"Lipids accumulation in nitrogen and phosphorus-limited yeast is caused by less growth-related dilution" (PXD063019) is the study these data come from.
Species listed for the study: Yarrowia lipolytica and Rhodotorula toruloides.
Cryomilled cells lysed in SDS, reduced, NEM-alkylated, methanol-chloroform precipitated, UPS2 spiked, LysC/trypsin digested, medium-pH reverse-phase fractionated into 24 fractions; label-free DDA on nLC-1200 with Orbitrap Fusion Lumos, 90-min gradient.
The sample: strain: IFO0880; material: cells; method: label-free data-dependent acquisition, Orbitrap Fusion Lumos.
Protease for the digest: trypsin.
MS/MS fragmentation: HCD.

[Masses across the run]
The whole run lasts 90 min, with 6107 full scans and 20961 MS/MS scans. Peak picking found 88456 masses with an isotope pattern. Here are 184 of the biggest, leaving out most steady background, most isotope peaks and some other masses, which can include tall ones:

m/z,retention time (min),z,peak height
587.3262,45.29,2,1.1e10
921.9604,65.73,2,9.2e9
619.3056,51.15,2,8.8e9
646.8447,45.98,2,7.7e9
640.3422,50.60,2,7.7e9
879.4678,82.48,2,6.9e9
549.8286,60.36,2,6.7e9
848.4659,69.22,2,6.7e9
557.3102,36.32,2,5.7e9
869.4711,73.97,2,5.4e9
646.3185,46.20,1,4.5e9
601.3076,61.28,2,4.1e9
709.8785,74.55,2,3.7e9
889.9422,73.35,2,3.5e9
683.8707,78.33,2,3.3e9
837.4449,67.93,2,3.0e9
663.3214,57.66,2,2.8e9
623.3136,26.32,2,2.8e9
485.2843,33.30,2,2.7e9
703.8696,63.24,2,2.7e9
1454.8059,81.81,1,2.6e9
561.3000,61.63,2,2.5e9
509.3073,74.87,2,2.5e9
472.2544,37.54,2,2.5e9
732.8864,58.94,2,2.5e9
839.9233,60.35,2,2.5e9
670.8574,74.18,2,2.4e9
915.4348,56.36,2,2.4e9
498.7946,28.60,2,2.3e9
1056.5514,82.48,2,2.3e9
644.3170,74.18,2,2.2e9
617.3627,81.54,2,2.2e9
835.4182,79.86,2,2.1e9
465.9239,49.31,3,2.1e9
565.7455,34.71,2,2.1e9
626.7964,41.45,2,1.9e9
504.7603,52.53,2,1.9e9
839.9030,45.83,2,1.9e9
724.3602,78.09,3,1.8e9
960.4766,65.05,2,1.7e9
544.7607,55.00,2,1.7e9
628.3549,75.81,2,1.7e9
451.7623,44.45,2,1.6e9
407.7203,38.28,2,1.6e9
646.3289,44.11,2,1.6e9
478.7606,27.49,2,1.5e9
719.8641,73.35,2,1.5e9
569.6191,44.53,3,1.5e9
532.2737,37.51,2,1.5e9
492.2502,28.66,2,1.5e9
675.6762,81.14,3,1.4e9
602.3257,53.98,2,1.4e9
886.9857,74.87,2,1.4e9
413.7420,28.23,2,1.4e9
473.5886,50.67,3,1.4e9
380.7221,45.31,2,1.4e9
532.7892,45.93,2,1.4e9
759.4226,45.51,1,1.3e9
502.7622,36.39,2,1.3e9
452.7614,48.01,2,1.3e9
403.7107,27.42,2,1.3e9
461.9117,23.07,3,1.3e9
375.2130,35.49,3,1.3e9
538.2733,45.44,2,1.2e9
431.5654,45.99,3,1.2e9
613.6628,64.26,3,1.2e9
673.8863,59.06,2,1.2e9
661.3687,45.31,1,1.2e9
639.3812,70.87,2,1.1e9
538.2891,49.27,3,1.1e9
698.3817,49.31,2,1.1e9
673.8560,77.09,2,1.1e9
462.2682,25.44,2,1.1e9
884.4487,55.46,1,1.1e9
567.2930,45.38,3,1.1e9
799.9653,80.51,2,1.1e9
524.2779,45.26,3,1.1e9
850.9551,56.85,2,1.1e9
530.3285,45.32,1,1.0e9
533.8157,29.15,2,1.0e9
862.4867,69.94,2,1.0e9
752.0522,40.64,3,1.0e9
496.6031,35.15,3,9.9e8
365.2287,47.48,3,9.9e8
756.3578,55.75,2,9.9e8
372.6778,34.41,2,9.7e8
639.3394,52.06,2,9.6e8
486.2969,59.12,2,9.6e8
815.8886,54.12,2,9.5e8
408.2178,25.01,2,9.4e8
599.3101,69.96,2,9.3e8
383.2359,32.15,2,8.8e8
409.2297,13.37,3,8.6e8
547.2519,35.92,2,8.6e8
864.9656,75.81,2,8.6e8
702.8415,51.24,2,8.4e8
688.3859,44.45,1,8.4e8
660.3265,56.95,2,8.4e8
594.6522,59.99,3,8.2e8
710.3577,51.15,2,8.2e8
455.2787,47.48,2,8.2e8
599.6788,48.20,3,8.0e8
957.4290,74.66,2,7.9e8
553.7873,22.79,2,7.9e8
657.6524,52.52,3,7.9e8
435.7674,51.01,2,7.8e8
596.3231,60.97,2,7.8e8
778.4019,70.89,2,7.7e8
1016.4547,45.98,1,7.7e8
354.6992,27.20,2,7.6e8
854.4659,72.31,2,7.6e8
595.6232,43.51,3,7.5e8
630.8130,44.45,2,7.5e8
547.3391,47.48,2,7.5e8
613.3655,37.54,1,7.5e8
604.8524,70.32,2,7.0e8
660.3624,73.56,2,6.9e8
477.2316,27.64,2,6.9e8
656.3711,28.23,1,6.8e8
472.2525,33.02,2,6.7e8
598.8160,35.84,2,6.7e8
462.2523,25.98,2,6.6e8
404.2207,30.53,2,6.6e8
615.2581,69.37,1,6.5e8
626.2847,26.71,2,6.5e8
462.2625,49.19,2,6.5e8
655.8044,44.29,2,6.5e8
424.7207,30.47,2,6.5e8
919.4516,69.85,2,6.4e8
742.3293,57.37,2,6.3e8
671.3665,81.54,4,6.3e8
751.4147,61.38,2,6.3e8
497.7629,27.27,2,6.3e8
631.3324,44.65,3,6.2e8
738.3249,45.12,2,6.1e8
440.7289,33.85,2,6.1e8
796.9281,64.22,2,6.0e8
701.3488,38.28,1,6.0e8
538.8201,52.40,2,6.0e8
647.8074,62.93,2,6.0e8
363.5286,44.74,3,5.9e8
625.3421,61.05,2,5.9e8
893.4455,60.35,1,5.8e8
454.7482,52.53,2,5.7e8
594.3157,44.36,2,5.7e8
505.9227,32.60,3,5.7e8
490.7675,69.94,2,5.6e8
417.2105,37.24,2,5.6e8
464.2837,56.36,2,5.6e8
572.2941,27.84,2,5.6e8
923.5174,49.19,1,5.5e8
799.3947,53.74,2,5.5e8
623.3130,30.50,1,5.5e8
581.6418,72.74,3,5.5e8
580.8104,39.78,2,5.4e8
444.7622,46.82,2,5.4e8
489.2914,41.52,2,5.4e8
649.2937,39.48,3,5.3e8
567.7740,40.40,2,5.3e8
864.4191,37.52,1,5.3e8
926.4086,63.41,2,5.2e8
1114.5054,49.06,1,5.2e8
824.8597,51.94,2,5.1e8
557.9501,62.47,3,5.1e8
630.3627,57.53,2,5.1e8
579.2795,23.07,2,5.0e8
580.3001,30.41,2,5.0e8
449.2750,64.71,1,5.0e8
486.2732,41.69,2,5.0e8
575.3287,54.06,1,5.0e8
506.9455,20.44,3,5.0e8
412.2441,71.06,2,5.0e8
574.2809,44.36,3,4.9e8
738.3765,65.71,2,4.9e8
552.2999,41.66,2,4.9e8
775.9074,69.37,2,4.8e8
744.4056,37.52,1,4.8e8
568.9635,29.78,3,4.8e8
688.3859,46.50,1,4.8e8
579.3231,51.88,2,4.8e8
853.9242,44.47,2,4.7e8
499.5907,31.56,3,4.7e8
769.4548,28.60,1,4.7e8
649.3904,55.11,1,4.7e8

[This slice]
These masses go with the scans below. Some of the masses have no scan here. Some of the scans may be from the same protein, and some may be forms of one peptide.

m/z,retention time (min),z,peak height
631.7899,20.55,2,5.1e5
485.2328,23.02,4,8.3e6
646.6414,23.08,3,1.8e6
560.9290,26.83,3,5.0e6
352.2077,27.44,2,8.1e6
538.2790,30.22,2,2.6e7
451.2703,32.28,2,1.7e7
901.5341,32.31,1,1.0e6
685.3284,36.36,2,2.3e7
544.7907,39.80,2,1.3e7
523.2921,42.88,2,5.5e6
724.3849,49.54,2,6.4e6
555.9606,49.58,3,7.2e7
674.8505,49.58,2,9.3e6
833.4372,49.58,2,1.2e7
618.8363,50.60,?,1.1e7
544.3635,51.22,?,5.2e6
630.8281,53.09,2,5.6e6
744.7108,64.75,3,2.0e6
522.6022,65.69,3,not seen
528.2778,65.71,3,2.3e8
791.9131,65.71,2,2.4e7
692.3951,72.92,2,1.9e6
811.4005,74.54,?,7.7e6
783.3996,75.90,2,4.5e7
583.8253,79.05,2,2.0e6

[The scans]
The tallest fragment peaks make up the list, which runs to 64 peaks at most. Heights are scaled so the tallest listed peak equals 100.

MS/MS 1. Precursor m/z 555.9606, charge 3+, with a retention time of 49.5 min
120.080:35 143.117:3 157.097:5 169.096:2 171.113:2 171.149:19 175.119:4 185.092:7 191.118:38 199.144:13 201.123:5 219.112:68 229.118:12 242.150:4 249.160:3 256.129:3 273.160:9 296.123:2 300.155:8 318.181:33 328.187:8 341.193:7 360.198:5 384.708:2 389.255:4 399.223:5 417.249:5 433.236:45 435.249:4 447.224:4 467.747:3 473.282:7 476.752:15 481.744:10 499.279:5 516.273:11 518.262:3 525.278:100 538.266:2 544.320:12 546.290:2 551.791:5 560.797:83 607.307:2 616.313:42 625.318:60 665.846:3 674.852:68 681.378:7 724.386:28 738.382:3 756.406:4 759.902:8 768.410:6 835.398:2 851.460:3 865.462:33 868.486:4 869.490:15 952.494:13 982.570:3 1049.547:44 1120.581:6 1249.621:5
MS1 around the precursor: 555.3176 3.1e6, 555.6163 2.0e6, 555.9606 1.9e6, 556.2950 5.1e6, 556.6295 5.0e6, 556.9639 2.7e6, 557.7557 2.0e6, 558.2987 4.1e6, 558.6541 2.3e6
Peak labels: imm(F) = 120.080; internal AV-CO = 143.117; internal PS-CO = 157.097; internal AP = 169.096; internal AV = 171.113; internal VV-CO = 171.149; y1 = 175.119; internal PS = 185.092; a2 = 191.118; internal VV = 199.144; internal VE-CO = 201.123; b2 = 219.112; internal VE = 229.118; internal APS = 256.129; internal VEA = 300.155; b3 = 318.181; internal VVE = 328.187; y6++ = 341.193; y3 = 360.198; y7++ = 384.708; a4 = 389.255; internal AVVE = 399.223; b4 = 417.249; y8++ = 433.236; y9-H2O++ = 467.747; y4 = 473.282; y9++ = 476.752; y10-H2O++ = 516.273; y10++ = 525.278; y5 = 544.320; b5 = 546.290; y11-H2O++ = 551.791; y11++ = 560.797; y12-H2O++ = 616.313; y12++ = 625.318; y13-H2O++ = 665.846; y13++ = 674.852; y6 = 681.378; y14++ = 724.386; y15++ = 759.902; y7 = 768.410; y8 = 865.462; y9 = 952.494; y10 = 1049.547; y11 = 1120.581; y12 = 1249.621
Rank 1: FAVVEAPSPSHALANR
Estimated confidence: high
Source protein: Vesicular-fusion protein SEC18 (FGENESH: predicted gene_17.193, A0A0K3CPB9)

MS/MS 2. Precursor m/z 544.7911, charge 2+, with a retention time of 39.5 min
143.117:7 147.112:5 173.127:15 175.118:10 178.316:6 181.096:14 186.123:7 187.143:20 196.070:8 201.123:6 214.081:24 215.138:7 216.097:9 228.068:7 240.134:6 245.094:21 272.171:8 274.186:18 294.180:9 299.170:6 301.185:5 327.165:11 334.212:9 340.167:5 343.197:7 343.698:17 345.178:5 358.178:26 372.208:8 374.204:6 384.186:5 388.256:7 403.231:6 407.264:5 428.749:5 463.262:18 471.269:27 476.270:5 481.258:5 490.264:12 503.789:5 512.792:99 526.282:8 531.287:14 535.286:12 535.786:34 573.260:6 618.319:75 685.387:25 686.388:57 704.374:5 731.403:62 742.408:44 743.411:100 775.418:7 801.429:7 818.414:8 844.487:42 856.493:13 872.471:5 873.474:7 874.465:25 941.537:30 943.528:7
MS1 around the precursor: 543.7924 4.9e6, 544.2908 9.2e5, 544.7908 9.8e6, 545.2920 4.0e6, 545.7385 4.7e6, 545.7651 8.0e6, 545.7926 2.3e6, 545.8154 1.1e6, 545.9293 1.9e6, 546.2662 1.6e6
Peak labels: y1 = 175.118; b2-CH4SO = 181.096; b2 = 245.094; y2 = 274.186; b3-CH4SO = 294.180; b3-H2O = 340.167; b3 = 358.178; y3 = 403.231; b4-CH4SO = 407.264; p-CH4SO++ = 512.792; y4 = 531.287; p-H2O++ = 535.786; y5 = 618.319; y6 = 731.403; y7 = 844.487; y8 = 941.537
Rank 1: M[Oxidation]PLLSQEVR
Estimated confidence: high
Source protein: ATPase GET3 (FGENESH: predicted gene_6.118, A0A0K3CFQ0)
Probably co-isolated: GSSLGPAELGAK [z=2] - y1 = 147.112; b4 = 345.178; y4 = 388.256; y7 = 685.387; y8 = 742.408

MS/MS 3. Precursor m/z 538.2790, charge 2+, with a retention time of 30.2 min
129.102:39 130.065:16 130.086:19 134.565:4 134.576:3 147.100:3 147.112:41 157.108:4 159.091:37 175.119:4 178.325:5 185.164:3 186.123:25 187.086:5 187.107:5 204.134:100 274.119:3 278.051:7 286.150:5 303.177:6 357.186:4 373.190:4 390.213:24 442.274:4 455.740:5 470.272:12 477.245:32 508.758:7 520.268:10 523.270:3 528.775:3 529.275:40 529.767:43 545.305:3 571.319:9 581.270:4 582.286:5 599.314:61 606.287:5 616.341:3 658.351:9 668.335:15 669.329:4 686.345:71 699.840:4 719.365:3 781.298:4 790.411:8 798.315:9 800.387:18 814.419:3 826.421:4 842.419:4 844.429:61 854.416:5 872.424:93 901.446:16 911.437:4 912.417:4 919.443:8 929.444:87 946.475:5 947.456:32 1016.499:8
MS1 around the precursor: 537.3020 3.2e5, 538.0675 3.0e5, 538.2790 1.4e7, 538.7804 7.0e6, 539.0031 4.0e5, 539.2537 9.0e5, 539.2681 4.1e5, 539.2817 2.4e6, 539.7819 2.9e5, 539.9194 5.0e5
Peak labels: y1-H2O = 129.102; y1-NH3 = 130.086; y1 = 147.112; imm(W) = 159.091; y2-H2O = 186.123; y2-NH3 = 187.107; y2 = 204.134; internal SW = 274.119; b2 = 286.150; b3 = 357.186; y3-NH3 = 373.190; y3 = 390.213; a4 = 442.274; b4 = 470.272; y4 = 477.245; p-H2O++ = 529.275; p-NH3++ = 529.767; a5 = 571.319; b5-NH3 = 582.286; b5 = 599.314; y5 = 606.287; a6 = 658.351; b6-H2O = 668.335; b6 = 686.345; y6 = 719.365; y7 = 790.411; a7 = 844.429; b7-H2O = 854.416; b7 = 872.424; y8-H2O = 901.446; b8-H2O = 911.437; b8-NH3 = 912.417; y8 = 919.443; b8 = 929.444
Rank 1: REALESWGK
Estimated confidence: high
Source protein: RHTO0S11e00738g2_1 (RHTO0S_11e00738g, A0A061B6F5)

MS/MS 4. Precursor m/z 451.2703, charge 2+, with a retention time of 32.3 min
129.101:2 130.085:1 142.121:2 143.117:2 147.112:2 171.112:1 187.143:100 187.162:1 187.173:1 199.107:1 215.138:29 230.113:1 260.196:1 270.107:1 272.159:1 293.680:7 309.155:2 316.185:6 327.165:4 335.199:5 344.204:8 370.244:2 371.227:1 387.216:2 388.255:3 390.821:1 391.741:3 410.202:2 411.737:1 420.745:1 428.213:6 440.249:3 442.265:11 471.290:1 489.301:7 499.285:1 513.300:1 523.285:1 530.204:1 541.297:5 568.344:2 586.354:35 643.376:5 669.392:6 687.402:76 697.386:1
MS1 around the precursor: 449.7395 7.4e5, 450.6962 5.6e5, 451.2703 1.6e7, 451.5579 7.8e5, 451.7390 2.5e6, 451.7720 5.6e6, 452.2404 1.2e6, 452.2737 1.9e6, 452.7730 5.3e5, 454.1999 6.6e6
Peak labels: y1-H2O = 129.101; y1-NH3 = 130.085; y1 = 147.112; internal TP-CO = 171.112; a2 = 187.143; internal TP = 199.107; b2 = 215.138; internal TQ = 230.113; y2 = 260.196; y5++ = 293.680; internal PTQ-H2O = 309.155; b3 = 316.185; internal PTQ = 327.165; y6-H2O++ = 335.199; y6++ = 344.204; y3-H2O = 370.244; y3-NH3 = 371.227; y3 = 388.255; y7-H2O++ = 391.741; internal TPTQ = 428.213; internal PTQI = 440.249; p-H2O++ = 442.265; y4-H2O = 471.290; y4 = 489.301; y5-H2O = 568.344; y5 = 586.354; y6-H2O = 669.392; y6 = 687.402
Rank 1: TITPTQIK
Estimated confidence: high
Source protein: glycine--tRNA ligase (AAT19DRAFT_15504, A0A2T0A7F7)

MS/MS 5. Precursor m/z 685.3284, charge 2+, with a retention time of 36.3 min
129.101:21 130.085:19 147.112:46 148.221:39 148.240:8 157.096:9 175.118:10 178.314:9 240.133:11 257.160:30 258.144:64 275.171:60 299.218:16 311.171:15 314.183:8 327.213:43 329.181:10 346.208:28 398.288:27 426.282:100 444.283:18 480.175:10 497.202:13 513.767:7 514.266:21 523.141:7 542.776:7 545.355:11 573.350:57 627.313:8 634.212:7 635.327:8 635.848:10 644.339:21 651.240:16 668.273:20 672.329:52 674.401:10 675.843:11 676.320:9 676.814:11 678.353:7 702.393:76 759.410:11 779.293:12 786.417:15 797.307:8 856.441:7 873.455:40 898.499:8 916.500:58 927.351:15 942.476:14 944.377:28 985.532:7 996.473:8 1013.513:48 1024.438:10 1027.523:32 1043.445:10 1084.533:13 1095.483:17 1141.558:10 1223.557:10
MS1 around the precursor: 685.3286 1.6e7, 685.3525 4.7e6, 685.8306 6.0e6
Peak labels: y1-H2O = 129.101; y1-NH3 = 130.085; y1 = 147.112; y2-H2O = 257.160; y2-NH3 = 258.144; y2 = 275.171; a3 = 299.218; b3 = 327.213; y3-NH3 = 329.181; y3 = 346.208; a4 = 398.288; b4 = 426.282; y4-NH3 = 480.175; y4 = 497.202; a5 = 545.355; b5 = 573.350; y6-NH3 = 651.240; a6 = 674.401; p-H2O++ = 676.320; p-NH3++ = 676.814; b6 = 702.393; b7 = 759.410; y7-H2O = 779.293; y7 = 797.307; b8 = 873.455; y8-NH3 = 927.351; y8 = 944.377; y9 = 1043.445; b10 = 1095.483; b11 = 1223.557
Rank 1: RGIVFEGNC[Trioxidation]AQK
Estimated confidence: fairly high
Source protein: BY PROTMAP: gi|647401991|emb|CDR48298.1| RHTO0S17e00672g1_1 [Rhodosporidium toruloides] (FGENESH: predicted gene_13.122, A0A0K3CT76)

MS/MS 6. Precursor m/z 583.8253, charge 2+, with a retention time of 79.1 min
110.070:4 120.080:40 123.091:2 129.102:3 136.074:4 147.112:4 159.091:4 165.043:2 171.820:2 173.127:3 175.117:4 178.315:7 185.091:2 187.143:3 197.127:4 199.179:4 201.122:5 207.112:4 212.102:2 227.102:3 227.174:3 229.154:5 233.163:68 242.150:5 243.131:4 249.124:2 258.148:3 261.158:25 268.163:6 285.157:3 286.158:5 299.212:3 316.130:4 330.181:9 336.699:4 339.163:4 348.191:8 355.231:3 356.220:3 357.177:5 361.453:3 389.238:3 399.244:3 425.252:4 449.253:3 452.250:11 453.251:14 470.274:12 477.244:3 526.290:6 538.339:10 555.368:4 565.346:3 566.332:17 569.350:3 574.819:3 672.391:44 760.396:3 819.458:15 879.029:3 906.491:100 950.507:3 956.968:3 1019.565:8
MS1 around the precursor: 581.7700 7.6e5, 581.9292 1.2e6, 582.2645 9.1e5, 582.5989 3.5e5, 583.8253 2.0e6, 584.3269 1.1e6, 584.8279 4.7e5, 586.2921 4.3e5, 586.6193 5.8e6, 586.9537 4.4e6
Peak labels: imm(F) = 120.080; y1-H2O = 129.102; y1 = 147.112; internal LS-CO = 173.127; internal PS = 185.091; internal LS = 201.122; a2 = 233.163; internal LE = 243.131; b2 = 261.158; b3-H2O = 330.181; y6++ = 336.699; b3 = 348.191; y3 = 389.238; b4-H2O = 477.244; p-H2O++ = 574.819; y6 = 672.391; b7-H2O = 760.396; y7 = 819.458; y8 = 906.491; y9 = 1019.565
Rank 1: FLSFPSVLEK
Estimated confidence: high
Source protein: ATPase GET3 (FGENESH: predicted gene_6.118, A0A0K3CFQ0)

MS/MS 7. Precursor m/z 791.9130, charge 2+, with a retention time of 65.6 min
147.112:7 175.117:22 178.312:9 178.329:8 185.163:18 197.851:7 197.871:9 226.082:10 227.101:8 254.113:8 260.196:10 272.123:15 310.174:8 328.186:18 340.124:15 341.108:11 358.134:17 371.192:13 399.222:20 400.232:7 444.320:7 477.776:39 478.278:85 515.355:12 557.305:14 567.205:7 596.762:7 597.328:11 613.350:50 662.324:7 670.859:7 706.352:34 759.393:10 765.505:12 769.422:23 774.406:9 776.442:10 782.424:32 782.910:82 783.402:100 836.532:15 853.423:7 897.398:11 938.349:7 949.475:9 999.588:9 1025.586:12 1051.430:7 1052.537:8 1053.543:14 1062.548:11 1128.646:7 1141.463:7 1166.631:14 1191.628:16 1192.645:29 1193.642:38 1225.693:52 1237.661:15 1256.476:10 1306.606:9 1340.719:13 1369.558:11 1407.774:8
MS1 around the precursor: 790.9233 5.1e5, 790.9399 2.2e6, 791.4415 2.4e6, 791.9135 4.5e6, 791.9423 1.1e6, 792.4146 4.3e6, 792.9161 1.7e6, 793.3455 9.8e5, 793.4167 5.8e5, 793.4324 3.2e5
Peak labels: y1 = 147.112; b2-NH3 = 226.082; internal PE = 227.101; y2 = 260.196; b3-H2O = 340.124; b3-NH3 = 341.108; b3 = 358.134; y4 = 444.320; y5 = 515.355; b5-NH3 = 567.205; b11-H2O++ = 596.762; y11++ = 613.350; b12++ = 662.324; y12++ = 670.859; y7 = 765.505; p-H2O++ = 782.910; p-NH3++ = 783.402; y8 = 836.532; b8-NH3 = 938.349; y9 = 999.588; b9-NH3 = 1051.430; y10 = 1128.646; y11 = 1225.693; b12-NH3 = 1306.606; y12 = 1340.719
Rank 1: QNDPEYAHLAALLK
Estimated confidence: high
Source protein: BY PROTMAP: gi|647401991|emb|CDR48298.1| RHTO0S17e00672g1_1 [Rhodosporidium toruloides] (FGENESH: predicted gene_13.122, A0A0K3CT76)

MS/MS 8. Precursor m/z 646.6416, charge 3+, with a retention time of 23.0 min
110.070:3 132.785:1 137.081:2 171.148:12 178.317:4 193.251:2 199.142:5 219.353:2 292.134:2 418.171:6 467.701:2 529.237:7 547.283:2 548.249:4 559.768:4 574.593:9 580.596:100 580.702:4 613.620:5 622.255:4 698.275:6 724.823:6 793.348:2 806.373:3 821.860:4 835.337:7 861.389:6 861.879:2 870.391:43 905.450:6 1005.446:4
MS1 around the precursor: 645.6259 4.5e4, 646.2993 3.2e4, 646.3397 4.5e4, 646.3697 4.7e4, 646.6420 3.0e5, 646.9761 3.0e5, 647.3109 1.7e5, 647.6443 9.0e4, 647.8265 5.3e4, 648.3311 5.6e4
Peak labels: imm(H) = 110.070; a2 = 171.148; b2 = 199.142; y6++ = 418.171; y7++ = 467.701; y4 = 547.283; y9++ = 559.768; y15+++ = 580.596; y16+++ = 613.620; internal PGHTND = 622.255; y5 = 698.275; y12++ = 724.823; y13++ = 793.348; y14++ = 821.860; y6 = 835.337; y15-H2O++ = 861.389; y15-NH3++ = 861.879; y15++ = 870.391; y8 = 1005.446
Rank 1: VVPGHTNDLAVHC[Trioxidation]DREK
Estimated confidence: fairly high
Source protein: RHTO0S13e00980g1_1 (RHTO0S_13e00980g, A0A061B9Y5)

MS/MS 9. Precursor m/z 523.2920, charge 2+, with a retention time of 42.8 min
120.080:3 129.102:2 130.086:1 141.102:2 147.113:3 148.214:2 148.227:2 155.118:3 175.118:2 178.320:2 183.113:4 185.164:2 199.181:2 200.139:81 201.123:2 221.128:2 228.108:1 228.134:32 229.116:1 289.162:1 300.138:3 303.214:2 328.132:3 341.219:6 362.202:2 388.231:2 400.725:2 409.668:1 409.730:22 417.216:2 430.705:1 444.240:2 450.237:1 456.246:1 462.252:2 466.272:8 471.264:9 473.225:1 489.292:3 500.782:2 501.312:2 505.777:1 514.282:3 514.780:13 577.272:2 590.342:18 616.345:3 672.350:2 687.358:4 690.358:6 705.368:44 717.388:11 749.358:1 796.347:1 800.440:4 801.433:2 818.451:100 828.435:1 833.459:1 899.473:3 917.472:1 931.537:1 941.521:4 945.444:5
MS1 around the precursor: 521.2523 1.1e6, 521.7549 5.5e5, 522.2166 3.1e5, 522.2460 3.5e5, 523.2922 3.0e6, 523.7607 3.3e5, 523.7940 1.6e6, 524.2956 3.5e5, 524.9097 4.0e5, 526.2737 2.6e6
Peak labels: y1-H2O = 129.102; y1-NH3 = 130.086; y1 = 147.113; a2 = 200.139; internal ID-CO = 201.123; b2 = 228.134; internal ID = 229.116; y2 = 303.214; b3 = 341.219; y6-H2O++ = 400.725; y6++ = 409.730; b7++ = 450.237; b4 = 456.246; y7++ = 466.272; y3 = 489.292; p-NH3++ = 514.780; y4 = 590.342; y5-H2O = 687.358; y5 = 705.368; y6-H2O = 800.440; y6-NH3 = 801.433; y6 = 818.451; b7 = 899.473; y7 = 931.537
Rank 1: NIIDTWRK
Estimated confidence: high
Source protein: glycine--tRNA ligase (AAT19DRAFT_15504, A0A2T0A7F7)

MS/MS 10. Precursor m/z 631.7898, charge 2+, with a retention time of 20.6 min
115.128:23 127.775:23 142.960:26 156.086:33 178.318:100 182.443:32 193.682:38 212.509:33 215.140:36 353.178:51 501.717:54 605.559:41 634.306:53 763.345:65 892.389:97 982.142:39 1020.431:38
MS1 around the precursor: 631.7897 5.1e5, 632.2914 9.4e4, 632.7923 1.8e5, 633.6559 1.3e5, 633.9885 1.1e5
Peak labels: a2 = 215.140; b3-H2O = 353.178; y9-H2O++ = 501.717; y6 = 634.306; y7 = 763.345; y8 = 892.389; y9 = 1020.431
Rank 1: ELQEEEDATAK
Estimated confidence: fairly high
Source protein: glycine--tRNA ligase (AAT19DRAFT_15504, A0A2T0A7F7)

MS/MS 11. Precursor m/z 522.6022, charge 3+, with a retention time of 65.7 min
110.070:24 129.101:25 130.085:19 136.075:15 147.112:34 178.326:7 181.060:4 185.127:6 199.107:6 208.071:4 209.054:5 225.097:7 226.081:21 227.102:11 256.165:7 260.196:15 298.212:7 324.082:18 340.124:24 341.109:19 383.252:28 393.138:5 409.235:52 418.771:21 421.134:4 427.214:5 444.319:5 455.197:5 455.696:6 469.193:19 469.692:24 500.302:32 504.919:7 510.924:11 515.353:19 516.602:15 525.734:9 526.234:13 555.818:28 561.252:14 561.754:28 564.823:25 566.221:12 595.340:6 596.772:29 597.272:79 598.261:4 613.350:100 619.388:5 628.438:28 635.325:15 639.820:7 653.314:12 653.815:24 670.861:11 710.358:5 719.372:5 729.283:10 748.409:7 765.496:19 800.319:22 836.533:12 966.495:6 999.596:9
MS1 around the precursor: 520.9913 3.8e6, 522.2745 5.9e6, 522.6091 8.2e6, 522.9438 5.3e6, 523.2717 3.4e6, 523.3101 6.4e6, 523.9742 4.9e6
Relative to scan 7, the neutral mass is about 17.03 Da lighter. Recurring here: that scan's y2, y4, y5, y7, y8, y9, y11++ and y12++. Moved by the same mass, divided by the ion's charge: that scan's b3 to 341.109, b12++ to 653.815.
Peak labels: imm(H) = 110.070; y1-H2O = 129.101; y1-NH3 = 130.085; imm(Y) = 136.075; y1 = 147.112; internal LA = 185.127; internal PE-CO = 199.107; b2-H2O = 208.071; b2-NH3 = 209.054; b2 = 226.081; internal PE = 227.102; internal LAA = 256.165; y2 = 260.196; internal ALL = 298.212; b3-NH3 = 324.082; b3 = 341.109; y7++ = 383.252; y11+++ = 409.235; y8++ = 418.771; b4-NH3 = 421.134; y4 = 444.319; b8++ = 469.692; y9++ = 500.302; y5 = 515.353; p-H2O+++ = 516.602; b9++ = 526.234; y10-H2O++ = 555.818; b10++ = 561.754; y10++ = 564.823; b11++ = 597.272; internal PEYAH = 598.261; y11++ = 613.350; y6 = 628.438; b12++ = 653.815; y12++ = 670.861; b13++ = 710.358; y13-NH3++ = 719.372; y7 = 765.496; y8 = 836.533; y9 = 999.596
Rank 1: [Gln->pyro-Glu]-QNDPEYAHLAALLK
Estimated confidence: high
Source protein: BY PROTMAP: gi|647401991|emb|CDR48298.1| RHTO0S17e00672g1_1 [Rhodosporidium toruloides] (FGENESH: predicted gene_13.122, A0A0K3CT76)

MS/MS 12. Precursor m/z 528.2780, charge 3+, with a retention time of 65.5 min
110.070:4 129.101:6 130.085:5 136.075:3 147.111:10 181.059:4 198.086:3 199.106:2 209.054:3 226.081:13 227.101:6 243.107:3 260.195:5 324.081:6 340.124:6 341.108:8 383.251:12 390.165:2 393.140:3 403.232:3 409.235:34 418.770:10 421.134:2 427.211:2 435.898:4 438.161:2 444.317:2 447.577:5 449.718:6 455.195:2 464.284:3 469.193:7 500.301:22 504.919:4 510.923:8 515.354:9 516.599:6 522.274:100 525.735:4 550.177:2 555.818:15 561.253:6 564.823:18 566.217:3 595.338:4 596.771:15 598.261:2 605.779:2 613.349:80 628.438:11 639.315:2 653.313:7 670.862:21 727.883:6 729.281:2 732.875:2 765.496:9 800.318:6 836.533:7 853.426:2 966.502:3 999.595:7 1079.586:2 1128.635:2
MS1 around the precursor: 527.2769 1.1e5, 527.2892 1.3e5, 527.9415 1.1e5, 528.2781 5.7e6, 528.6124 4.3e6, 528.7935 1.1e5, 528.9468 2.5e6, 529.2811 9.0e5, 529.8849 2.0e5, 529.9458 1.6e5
Same neutral mass as scan 7, in a different charge state and at about the same time. Shared peaks include scan 7's y4, y5, y7, y8, y9, y10, y11++ and y12++.
Peak labels: imm(H) = 110.070; y1-H2O = 129.101; y1-NH3 = 130.085; imm(Y) = 136.075; y1 = 147.111; internal PE-CO = 199.106; b2-NH3 = 226.081; internal PE = 227.101; b2 = 243.107; y2 = 260.195; b3-H2O = 340.124; b3-NH3 = 341.108; y7++ = 383.251; internal PEY = 390.165; y11+++ = 409.235; y8++ = 418.770; b4-NH3 = 438.161; y4 = 444.317; y12+++ = 447.577; b8-H2O++ = 469.193; y9++ = 500.301; y5 = 515.354; p-H2O+++ = 522.274; b9-H2O++ = 525.735; y10-H2O++ = 555.818; b10-H2O++ = 561.253; y10++ = 564.823; b5-H2O = 566.217; b11-H2O++ = 596.771; internal PEYAH = 598.261; b11++ = 605.779; y11++ = 613.349; y6 = 628.438; b12-H2O++ = 653.313; y12++ = 670.862; y13++ = 727.883; b6-H2O = 729.281; y7 = 765.496; b7-H2O = 800.318; y8 = 836.533; y9 = 999.595; y10 = 1128.635
Rank 1: QNDPEYAHLAALLK
Estimated confidence: high
Source protein: BY PROTMAP: gi|647401991|emb|CDR48298.1| RHTO0S17e00672g1_1 [Rhodosporidium toruloides] (FGENESH: predicted gene_13.122, A0A0K3CT76)

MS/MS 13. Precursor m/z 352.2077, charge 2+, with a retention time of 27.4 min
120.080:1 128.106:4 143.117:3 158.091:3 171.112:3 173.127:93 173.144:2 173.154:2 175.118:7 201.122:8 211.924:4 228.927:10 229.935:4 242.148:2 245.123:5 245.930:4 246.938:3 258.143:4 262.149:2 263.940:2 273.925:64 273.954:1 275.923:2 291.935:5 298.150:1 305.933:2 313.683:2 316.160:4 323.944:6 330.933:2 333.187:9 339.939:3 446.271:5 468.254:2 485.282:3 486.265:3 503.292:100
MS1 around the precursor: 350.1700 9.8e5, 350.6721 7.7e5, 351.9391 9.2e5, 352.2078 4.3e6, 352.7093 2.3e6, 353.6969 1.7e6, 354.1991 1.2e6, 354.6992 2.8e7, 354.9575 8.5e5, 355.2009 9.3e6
Peak labels: internal LG-CO = 143.117; y1-NH3 = 158.091; internal LG = 171.112; a2 = 173.127; y1 = 175.118; b2 = 201.122; internal GIA = 242.148; y2-NH3 = 245.123; b3 = 258.143; y2 = 262.149; y3-NH3 = 316.160; y3 = 333.187; y4 = 446.271; y5-H2O = 485.282; y5-NH3 = 486.265; y5 = 503.292
Rank 1: SLGIASR
Estimated confidence: low
Other candidates: SIGLASR (very low)
Source protein: glycine--tRNA ligase (AAT19DRAFT_15504, A0A2T0A7F7)

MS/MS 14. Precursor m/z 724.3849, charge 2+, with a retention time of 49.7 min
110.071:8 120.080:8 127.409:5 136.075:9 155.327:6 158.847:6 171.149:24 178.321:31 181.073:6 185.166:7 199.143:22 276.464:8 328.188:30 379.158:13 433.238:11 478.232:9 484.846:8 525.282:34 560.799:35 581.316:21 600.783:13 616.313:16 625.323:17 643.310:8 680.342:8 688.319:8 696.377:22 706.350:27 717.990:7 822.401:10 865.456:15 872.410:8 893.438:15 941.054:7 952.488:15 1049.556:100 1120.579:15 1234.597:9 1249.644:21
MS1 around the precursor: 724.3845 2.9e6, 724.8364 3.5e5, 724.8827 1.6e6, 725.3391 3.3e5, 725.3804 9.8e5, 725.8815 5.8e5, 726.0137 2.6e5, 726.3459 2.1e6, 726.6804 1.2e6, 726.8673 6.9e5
Relative to scan 1, this peptide measures about 218.10 Da lighter. Shared peaks include scan 1's y8++, y9, y10, y10++, y11, y11++, y12 and y12++. Moved by the same mass: that scan's b4 to 199.143 (b2 here), b5 to 328.188 (b3 here).
Peak labels: imm(H) = 110.071; a2 = 171.149; b2 = 199.143; b3 = 328.188; y8++ = 433.238; y10++ = 525.282; y11++ = 560.799; y12-H2O++ = 616.313; y12++ = 625.323; y8 = 865.456; y9 = 952.488; y10 = 1049.556; y11 = 1120.579; y12 = 1249.644
Rank 1: VVEAPSPSHALANR
Estimated confidence: fairly high
Source protein: Vesicular-fusion protein SEC18 (FGENESH: predicted gene_17.193, A0A0K3CPB9)

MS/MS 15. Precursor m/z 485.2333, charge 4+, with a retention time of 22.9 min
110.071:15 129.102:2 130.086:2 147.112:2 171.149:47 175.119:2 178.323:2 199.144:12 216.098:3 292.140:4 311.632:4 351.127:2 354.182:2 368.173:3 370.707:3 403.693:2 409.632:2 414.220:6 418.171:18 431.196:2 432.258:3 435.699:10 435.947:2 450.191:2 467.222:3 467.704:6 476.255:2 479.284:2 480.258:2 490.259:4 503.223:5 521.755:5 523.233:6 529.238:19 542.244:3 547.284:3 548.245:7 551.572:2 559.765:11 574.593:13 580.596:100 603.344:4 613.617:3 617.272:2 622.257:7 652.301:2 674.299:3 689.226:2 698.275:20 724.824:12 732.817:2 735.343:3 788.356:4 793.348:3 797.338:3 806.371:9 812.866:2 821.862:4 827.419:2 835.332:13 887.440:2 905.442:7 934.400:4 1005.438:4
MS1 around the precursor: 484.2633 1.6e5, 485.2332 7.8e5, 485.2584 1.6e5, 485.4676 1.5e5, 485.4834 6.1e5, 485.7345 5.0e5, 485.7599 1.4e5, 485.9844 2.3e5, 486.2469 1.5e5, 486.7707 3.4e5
Same neutral mass as scan 8, at another charge and at about the same time. Shared peaks include that scan's y7++, y8, y9++, y12++, y13++, y14++, y15+++ and y16+++.
Peak labels: imm(H) = 110.071; y1-H2O = 129.102; y1-NH3 = 130.086; y1 = 147.112; a2 = 171.149; b2 = 199.144; internal TN = 216.098; internal PGH = 292.140; b12+++ = 414.220; y6++ = 418.171; y3 = 432.258; y15++++ = 435.699; y15++++ 13C = 435.947; y7++ = 467.704; y8++ = 503.223; y13+++ = 529.238; y4 = 547.284; y14+++ = 548.245; y9++ = 559.765; y15+++ = 580.596; y16+++ = 613.617; y10++ = 617.272; internal PGHTND = 622.257; y11++ = 674.299; y5 = 698.275; y12++ = 724.824; y13++ = 793.348; y14++ = 821.862; y6 = 835.332; y7 = 934.400; y8 = 1005.438
Rank 1: VVPGHTNDLAVHC[Trioxidation]DREK
Estimated confidence: fairly high
Source protein: RHTO0S13e00980g1_1 (RHTO0S_13e00980g, A0A061B9Y5)

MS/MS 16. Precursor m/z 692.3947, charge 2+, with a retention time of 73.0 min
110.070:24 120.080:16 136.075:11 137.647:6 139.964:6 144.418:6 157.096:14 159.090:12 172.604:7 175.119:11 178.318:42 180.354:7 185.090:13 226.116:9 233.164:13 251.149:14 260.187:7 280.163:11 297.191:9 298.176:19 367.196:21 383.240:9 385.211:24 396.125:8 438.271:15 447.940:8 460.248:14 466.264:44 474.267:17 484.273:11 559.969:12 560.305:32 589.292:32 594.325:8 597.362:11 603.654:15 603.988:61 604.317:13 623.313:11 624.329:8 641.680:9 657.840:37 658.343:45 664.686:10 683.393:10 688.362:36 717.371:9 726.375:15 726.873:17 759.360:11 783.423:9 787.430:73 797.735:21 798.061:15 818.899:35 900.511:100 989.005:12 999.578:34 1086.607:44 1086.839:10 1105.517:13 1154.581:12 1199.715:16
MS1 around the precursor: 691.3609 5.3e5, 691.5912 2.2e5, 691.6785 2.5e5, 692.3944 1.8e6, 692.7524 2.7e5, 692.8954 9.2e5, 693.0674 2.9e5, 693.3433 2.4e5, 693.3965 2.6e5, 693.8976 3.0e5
Peak labels: a2 = 157.096; y1 = 175.119; b2 = 185.090; b3-H2O = 280.163; b3 = 298.176; b4-H2O = 367.196; b4 = 385.211; b5-H2O = 466.264; y4 = 474.267; b5 = 484.273; y5 = 589.292; b6 = 597.362; p-H2O++ = 683.393; y6 = 688.362; y7 = 787.430; y8 = 900.511; y9 = 999.578; y10 = 1086.607; y11 = 1199.715
Rank 1: SPLSVIVVDGLER
Estimated confidence: high
Source protein: Vesicular-fusion protein SEC18 (FGENESH: predicted gene_17.193, A0A0K3CPB9)

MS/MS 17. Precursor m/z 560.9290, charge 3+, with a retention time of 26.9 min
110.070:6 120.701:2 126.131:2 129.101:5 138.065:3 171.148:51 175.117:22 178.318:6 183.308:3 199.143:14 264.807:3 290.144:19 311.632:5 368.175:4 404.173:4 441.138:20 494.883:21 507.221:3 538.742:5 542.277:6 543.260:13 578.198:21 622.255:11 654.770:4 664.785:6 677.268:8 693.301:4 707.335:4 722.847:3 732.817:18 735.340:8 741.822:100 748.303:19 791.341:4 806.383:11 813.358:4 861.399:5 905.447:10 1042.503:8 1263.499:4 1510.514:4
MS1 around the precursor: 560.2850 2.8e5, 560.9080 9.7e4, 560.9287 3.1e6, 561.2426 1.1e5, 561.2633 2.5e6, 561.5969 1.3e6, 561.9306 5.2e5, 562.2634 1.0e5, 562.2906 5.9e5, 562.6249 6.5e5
Against scan 8, this peptide measures about 257.14 Da lighter. Recurring here: that scan's b2. Shifted by that mass, divided by the ion's charge: scan 8's y4 to 290.144 (y2 here), y5 to 441.138 (y3 here), y6 to 578.198 (y4 here), y8 to 748.303 (y6 here), y13++ to 664.785 (y11++ here).
Peak labels: imm(H) = 110.070; a2 = 171.148; y1 = 175.117; b2 = 199.143; y2 = 290.144; y3 = 441.138; y13+++ = 494.883; y4 = 578.198; internal PGHTND = 622.255; y11++ = 664.785; y5 = 677.268; y12++ = 693.301; y13-H2O++ = 732.817; y13++ = 741.822; y6 = 748.303; y7 = 861.399
Rank 1: VVPGHTNDLAVHC[Trioxidation]DR
Estimated confidence: fairly high
Source protein: RHTO0S13e00980g1_1 (RHTO0S_13e00980g, A0A061B9Y5)

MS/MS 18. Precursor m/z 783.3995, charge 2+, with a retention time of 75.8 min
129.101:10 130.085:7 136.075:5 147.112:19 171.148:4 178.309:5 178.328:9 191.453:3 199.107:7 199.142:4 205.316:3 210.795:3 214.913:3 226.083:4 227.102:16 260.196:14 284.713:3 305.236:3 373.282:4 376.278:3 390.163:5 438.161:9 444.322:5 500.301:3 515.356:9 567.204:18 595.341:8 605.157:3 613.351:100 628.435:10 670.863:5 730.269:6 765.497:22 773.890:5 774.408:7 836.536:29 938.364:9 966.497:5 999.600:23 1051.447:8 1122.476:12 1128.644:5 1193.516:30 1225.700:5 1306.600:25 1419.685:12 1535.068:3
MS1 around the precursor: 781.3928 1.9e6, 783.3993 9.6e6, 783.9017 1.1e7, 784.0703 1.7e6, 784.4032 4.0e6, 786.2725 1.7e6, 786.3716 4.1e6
Same neutral mass as scan 11, at another charge, but 10 min later. Recurring here: that scan's y5, y6, y7, y8, y9, y9++, y11++ and y12++.
Peak labels: y1-H2O = 129.101; y1-NH3 = 130.085; imm(Y) = 136.075; y1 = 147.112; internal PE-CO = 199.107; b2 = 226.083; internal PE = 227.102; y2 = 260.196; y3 = 373.282; internal PEY = 390.163; b4 = 438.161; y4 = 444.322; y9++ = 500.301; y5 = 515.356; b5 = 567.204; y11++ = 613.351; y6 = 628.435; y12++ = 670.863; b6 = 730.269; y7 = 765.497; p-H2O++ = 774.408; y8 = 836.536; b8 = 938.364; y9 = 999.600; b9 = 1051.447; b10 = 1122.476; y10 = 1128.644; b11 = 1193.516; y11 = 1225.700; b12 = 1306.600; b13 = 1419.685
Rank 1: [Gln->pyro-Glu]-QNDPEYAHLAALLK
Estimated confidence: high
Source protein: BY PROTMAP: gi|647401991|emb|CDR48298.1| RHTO0S17e00672g1_1 [Rhodosporidium toruloides] (FGENESH: predicted gene_13.122, A0A0K3CT76)

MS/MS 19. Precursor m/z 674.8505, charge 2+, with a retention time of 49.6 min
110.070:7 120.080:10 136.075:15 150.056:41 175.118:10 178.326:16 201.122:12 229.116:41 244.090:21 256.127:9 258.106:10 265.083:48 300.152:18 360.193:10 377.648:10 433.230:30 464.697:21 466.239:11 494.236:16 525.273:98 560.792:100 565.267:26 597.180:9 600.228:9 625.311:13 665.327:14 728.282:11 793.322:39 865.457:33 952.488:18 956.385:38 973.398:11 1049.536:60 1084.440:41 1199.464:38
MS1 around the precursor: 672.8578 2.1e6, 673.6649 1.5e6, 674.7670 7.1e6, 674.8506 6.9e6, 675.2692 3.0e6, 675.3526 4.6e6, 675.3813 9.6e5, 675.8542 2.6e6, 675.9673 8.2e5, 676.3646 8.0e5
Compared with scan 14, the neutral mass is about 99.07 Da lighter. Shared peaks include scan 14's y8, y8++, y9, y10, y10++, y11++ and y12++. Shifted by that mass: that scan's b3 to 229.116 (b2 here).
Peak labels: imm(H) = 110.070; y1 = 175.118; a2 = 201.122; b2 = 229.116; internal APS = 256.127; b3 = 300.152; y3 = 360.193; y8++ = 433.230; y10++ = 525.273; y11++ = 560.792; y12++ = 625.311; y8 = 865.457; y9 = 952.488; y10 = 1049.536
Rank 1: VEAPSPSHALANR
Estimated confidence: high
Source protein: Vesicular-fusion protein SEC18 (FGENESH: predicted gene_17.193, A0A0K3CPB9)

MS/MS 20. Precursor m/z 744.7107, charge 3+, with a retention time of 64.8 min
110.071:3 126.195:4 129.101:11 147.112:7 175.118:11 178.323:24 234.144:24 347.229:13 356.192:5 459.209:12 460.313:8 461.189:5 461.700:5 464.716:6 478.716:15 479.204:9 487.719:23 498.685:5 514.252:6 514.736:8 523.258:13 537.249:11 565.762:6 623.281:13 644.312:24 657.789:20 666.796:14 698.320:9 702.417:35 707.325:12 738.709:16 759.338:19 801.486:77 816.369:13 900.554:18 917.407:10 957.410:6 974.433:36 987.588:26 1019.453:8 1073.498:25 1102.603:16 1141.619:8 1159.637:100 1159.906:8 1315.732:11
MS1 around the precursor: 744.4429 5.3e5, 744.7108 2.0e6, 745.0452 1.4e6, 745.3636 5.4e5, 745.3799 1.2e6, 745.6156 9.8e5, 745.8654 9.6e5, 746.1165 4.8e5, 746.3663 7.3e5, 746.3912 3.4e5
Peak labels: y1-H2O = 129.101; y1 = 147.112; y2 = 234.144; y3 = 347.229; internal NQL = 356.192; b9++ = 459.209; y4 = 460.313; b10-H2O++ = 478.716; b10-NH3++ = 479.204; b10++ = 487.719; b11++ = 537.249; b12++ = 565.762; b13++ = 623.281; b6 = 644.312; b14-H2O++ = 657.789; b14++ = 666.796; y6 = 702.417; b15-H2O++ = 707.325; p-H2O+++ = 738.709; b7 = 759.338; y7 = 801.486; b8 = 816.369; y8 = 900.554; b9 = 917.407; b10-NH3 = 957.410; b10 = 974.433; y9 = 987.588; b11 = 1073.498; y10 = 1102.603; y11-H2O = 1141.619; y11 = 1159.637; y13 = 1315.732
Rank 1: QRGSTNN[Deamidated]GTGVGDSVVNQLLSK
Estimated confidence: fairly high
Source protein: Vesicular-fusion protein SEC18 (FGENESH: predicted gene_17.193, A0A0K3CPB9)

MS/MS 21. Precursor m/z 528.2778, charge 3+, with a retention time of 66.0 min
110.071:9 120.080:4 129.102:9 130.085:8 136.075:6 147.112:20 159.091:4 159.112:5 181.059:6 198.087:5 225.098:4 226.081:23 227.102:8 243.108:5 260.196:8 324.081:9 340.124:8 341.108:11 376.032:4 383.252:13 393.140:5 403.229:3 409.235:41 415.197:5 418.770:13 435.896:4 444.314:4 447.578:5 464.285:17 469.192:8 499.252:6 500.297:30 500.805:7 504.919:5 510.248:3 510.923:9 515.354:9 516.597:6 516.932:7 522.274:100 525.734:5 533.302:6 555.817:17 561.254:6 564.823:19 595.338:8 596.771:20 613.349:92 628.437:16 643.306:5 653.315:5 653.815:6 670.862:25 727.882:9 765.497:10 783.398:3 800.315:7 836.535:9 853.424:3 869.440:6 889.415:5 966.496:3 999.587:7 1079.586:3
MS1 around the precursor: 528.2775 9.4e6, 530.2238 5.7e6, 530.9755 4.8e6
Same neutral mass as scan 7, at another charge and at about the same time. Recurring here: scan 7's y2, y4, y5, y7, y8, y9, y11++ and y12++.
Peak labels: imm(H) = 110.071; y1-H2O = 129.102; y1-NH3 = 130.085; imm(Y) = 136.075; y1 = 147.112; b2-H2O = 225.098; b2-NH3 = 226.081; internal PE = 227.102; b2 = 243.108; y2 = 260.196; b3-H2O = 340.124; b3-NH3 = 341.108; y7++ = 383.252; y11+++ = 409.235; y8++ = 418.770; y4 = 444.314; y12+++ = 447.578; b8-H2O++ = 469.192; y9++ = 500.297; y5 = 515.354; p-H2O+++ = 522.274; b9-H2O++ = 525.734; y10-H2O++ = 555.817; b10-H2O++ = 561.254; y10++ = 564.823; b11-H2O++ = 596.771; y11++ = 613.349; y6 = 628.437; b12-H2O++ = 653.315; b12-H2O++ 13C = 653.815; y12++ = 670.862; y13++ = 727.882; y7 = 765.497; b7-H2O = 800.315; y8 = 836.535; y9 = 999.587
Rank 1: QNDPEYAHLAALLK
Estimated confidence: high
Source protein: BY PROTMAP: gi|647401991|emb|CDR48298.1| RHTO0S17e00672g1_1 [Rhodosporidium toruloides] (FGENESH: predicted gene_13.122, A0A0K3CT76)

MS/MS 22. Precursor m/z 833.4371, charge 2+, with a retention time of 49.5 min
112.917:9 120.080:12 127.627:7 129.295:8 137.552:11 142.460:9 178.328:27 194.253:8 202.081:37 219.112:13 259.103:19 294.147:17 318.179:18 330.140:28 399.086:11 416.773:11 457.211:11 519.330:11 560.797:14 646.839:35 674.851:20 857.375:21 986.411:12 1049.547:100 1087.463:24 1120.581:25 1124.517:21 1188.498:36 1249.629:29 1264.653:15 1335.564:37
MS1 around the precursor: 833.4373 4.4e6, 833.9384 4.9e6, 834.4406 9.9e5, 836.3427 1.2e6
Same neutral mass as scan 1, in a different charge state and at about the same time. Shared peaks include scan 1's b2, b3, y10, y11, y11++, y12 and y13++.
Peak labels: imm(F) = 120.080; b2 = 219.112; b3 = 318.179; y11++ = 560.797; y13++ = 674.851; y10 = 1049.547; y11 = 1120.581; y12 = 1249.629
Rank 1: FAVVEAPSPSHALANR
Estimated confidence: fairly high
Source protein: Vesicular-fusion protein SEC18 (FGENESH: predicted gene_17.193, A0A0K3CPB9)

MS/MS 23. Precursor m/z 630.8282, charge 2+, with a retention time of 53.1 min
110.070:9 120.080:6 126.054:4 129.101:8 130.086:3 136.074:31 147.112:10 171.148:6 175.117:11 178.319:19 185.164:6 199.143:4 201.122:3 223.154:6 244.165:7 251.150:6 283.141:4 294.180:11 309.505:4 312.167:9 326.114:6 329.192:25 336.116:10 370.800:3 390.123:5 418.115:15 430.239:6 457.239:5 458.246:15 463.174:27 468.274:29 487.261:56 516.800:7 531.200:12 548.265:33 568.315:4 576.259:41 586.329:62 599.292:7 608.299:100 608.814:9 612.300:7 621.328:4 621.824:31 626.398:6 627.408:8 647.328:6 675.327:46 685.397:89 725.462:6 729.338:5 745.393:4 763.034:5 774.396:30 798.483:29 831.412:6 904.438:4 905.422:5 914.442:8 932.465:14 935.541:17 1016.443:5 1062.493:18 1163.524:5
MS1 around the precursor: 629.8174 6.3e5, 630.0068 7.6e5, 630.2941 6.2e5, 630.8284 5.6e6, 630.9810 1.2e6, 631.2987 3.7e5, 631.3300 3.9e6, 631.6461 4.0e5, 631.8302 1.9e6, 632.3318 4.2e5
Peak labels: imm(H) = 110.070; internal VV-CO = 171.148; y1 = 175.117; internal VV = 199.143; internal HI-CO = 223.154; internal HI = 251.150; y3-NH3 = 312.167; b2 = 326.114; y3 = 329.192; y4 = 430.239; b3 = 463.174; y9++ = 468.274; y5 = 487.261; y10++ = 516.800; a4 = 548.265; y6-H2O = 568.315; b4 = 576.259; y6 = 586.329; p-H2O++ = 621.824; a5 = 647.328; b5 = 675.327; y7 = 685.397; b6 = 774.396; y8 = 798.483; b7 = 831.412; b8 = 932.465; y9 = 935.541
Rank 1: C[Nethylmaleimide]PHIVVGTPGR
Estimated confidence: high
Source protein: ATP-dependent RNA helicase SUB2 (RHTO0S_05e02608g, A0A061B046)

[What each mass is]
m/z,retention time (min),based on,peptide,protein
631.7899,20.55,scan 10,ELQEEEDATAK,glycine--tRNA ligase (A0A2T0A7F7)
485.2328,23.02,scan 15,VVPGHTNDLAVHC[Trioxidation]DREK,RHTO0S13e00980g1_1 (A0A061B9Y5)
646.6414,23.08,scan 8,VVPGHTNDLAVHC[Trioxidation]DREK,RHTO0S13e00980g1_1 (A0A061B9Y5)
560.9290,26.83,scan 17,VVPGHTNDLAVHC[Trioxidation]DR,RHTO0S13e00980g1_1 (A0A061B9Y5)
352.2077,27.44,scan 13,SLGIASR (I or L uncertain),glycine--tRNA ligase (A0A2T0A7F7)
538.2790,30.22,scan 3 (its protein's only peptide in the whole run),REALESWGK,RHTO0S11e00738g2_1 (A0A061B6F5) (rests on one peptide)
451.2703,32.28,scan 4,TITPTQIK,glycine--tRNA ligase (A0A2T0A7F7)
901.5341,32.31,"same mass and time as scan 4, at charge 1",TITPTQIK,glycine--tRNA ligase (A0A2T0A7F7)
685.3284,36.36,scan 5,RGIVFEGNC[Trioxidation]AQK,BY PROTMAP: gi|647401991|emb|CDR48298.1| RHTO0S17e00672g1_1 [Rhodosporidium toruloides] (A0A0K3CT76)
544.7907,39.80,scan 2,M[Oxidation]PLLSQEVR,ATPase GET3 (A0A0K3CFQ0)
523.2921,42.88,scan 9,NIIDTWRK,glycine--tRNA ligase (A0A2T0A7F7)
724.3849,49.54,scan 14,VVEAPSPSHALANR,Vesicular-fusion protein SEC18 (A0A0K3CPB9)
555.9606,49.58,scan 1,FAVVEAPSPSHALANR,Vesicular-fusion protein SEC18 (A0A0K3CPB9)
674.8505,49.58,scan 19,VEAPSPSHALANR,Vesicular-fusion protein SEC18 (A0A0K3CPB9)
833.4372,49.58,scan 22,FAVVEAPSPSHALANR,Vesicular-fusion protein SEC18 (A0A0K3CPB9)
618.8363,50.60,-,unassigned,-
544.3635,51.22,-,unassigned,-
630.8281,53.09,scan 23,C[Nethylmaleimide]PHIVVGTPGR,ATP-dependent RNA helicase SUB2 (A0A061B046)
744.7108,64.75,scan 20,QRGSTNN[Deamidated]GTGVGDSVVNQLLSK,Vesicular-fusion protein SEC18 (A0A0K3CPB9)
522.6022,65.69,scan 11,[Gln->pyro-Glu]-QNDPEYAHLAALLK,BY PROTMAP: gi|647401991|emb|CDR48298.1| RHTO0S17e00672g1_1 [Rhodosporidium toruloides] (A0A0K3CT76)
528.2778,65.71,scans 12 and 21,QNDPEYAHLAALLK,BY PROTMAP: gi|647401991|emb|CDR48298.1| RHTO0S17e00672g1_1 [Rhodosporidium toruloides] (A0A0K3CT76)
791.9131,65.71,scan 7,QNDPEYAHLAALLK,BY PROTMAP: gi|647401991|emb|CDR48298.1| RHTO0S17e00672g1_1 [Rhodosporidium toruloides] (A0A0K3CT76)
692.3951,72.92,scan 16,SPLSVIVVDGLER,Vesicular-fusion protein SEC18 (A0A0K3CPB9)
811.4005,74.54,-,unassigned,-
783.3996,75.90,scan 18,[Gln->pyro-Glu]-QNDPEYAHLAALLK,BY PROTMAP: gi|647401991|emb|CDR48298.1| RHTO0S17e00672g1_1 [Rhodosporidium toruloides] (A0A0K3CT76)
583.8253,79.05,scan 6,FLSFPSVLEK,ATPase GET3 (A0A0K3CFQ0)

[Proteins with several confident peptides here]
- Scans 1, 14, 16, 19, 20 and 22: 5 peptides of Vesicular-fusion protein SEC18 (FGENESH: predicted gene_17.193, A0A0K3CPB9). These scans cover residues 83-98, 405-426 and 662-674 of its 821 residues.
- Scans 2 and 6: 2 peptides of ATPase GET3 (FGENESH: predicted gene_6.118, A0A0K3CFQ0). These scans cover residues 162-171 and 304-312 of its 337 residues.
- Scans 4, 9, 10 and 13: 4 peptides of glycine--tRNA ligase (AAT19DRAFT_15504, A0A2T0A7F7). These scans cover residues 129-136, 206-216, 556-563 and 639-645 of its 729 residues.
- Scans 5, 7, 11, 12, 18 and 21: 2 peptides of BY PROTMAP: gi|647401991|emb|CDR48298.1| RHTO0S17e00672g1_1 [Rhodosporidium toruloides] (FGENESH: predicted gene_13.122, A0A0K3CT76). These scans cover residues 141-152 and 351-364 of its 378 residues.
- Scans 8, 15 and 17: 2 peptides of RHTO0S13e00980g1_1 (RHTO0S_13e00980g, A0A061B9Y5). These scans cover residues 201-217 of its 250 residues.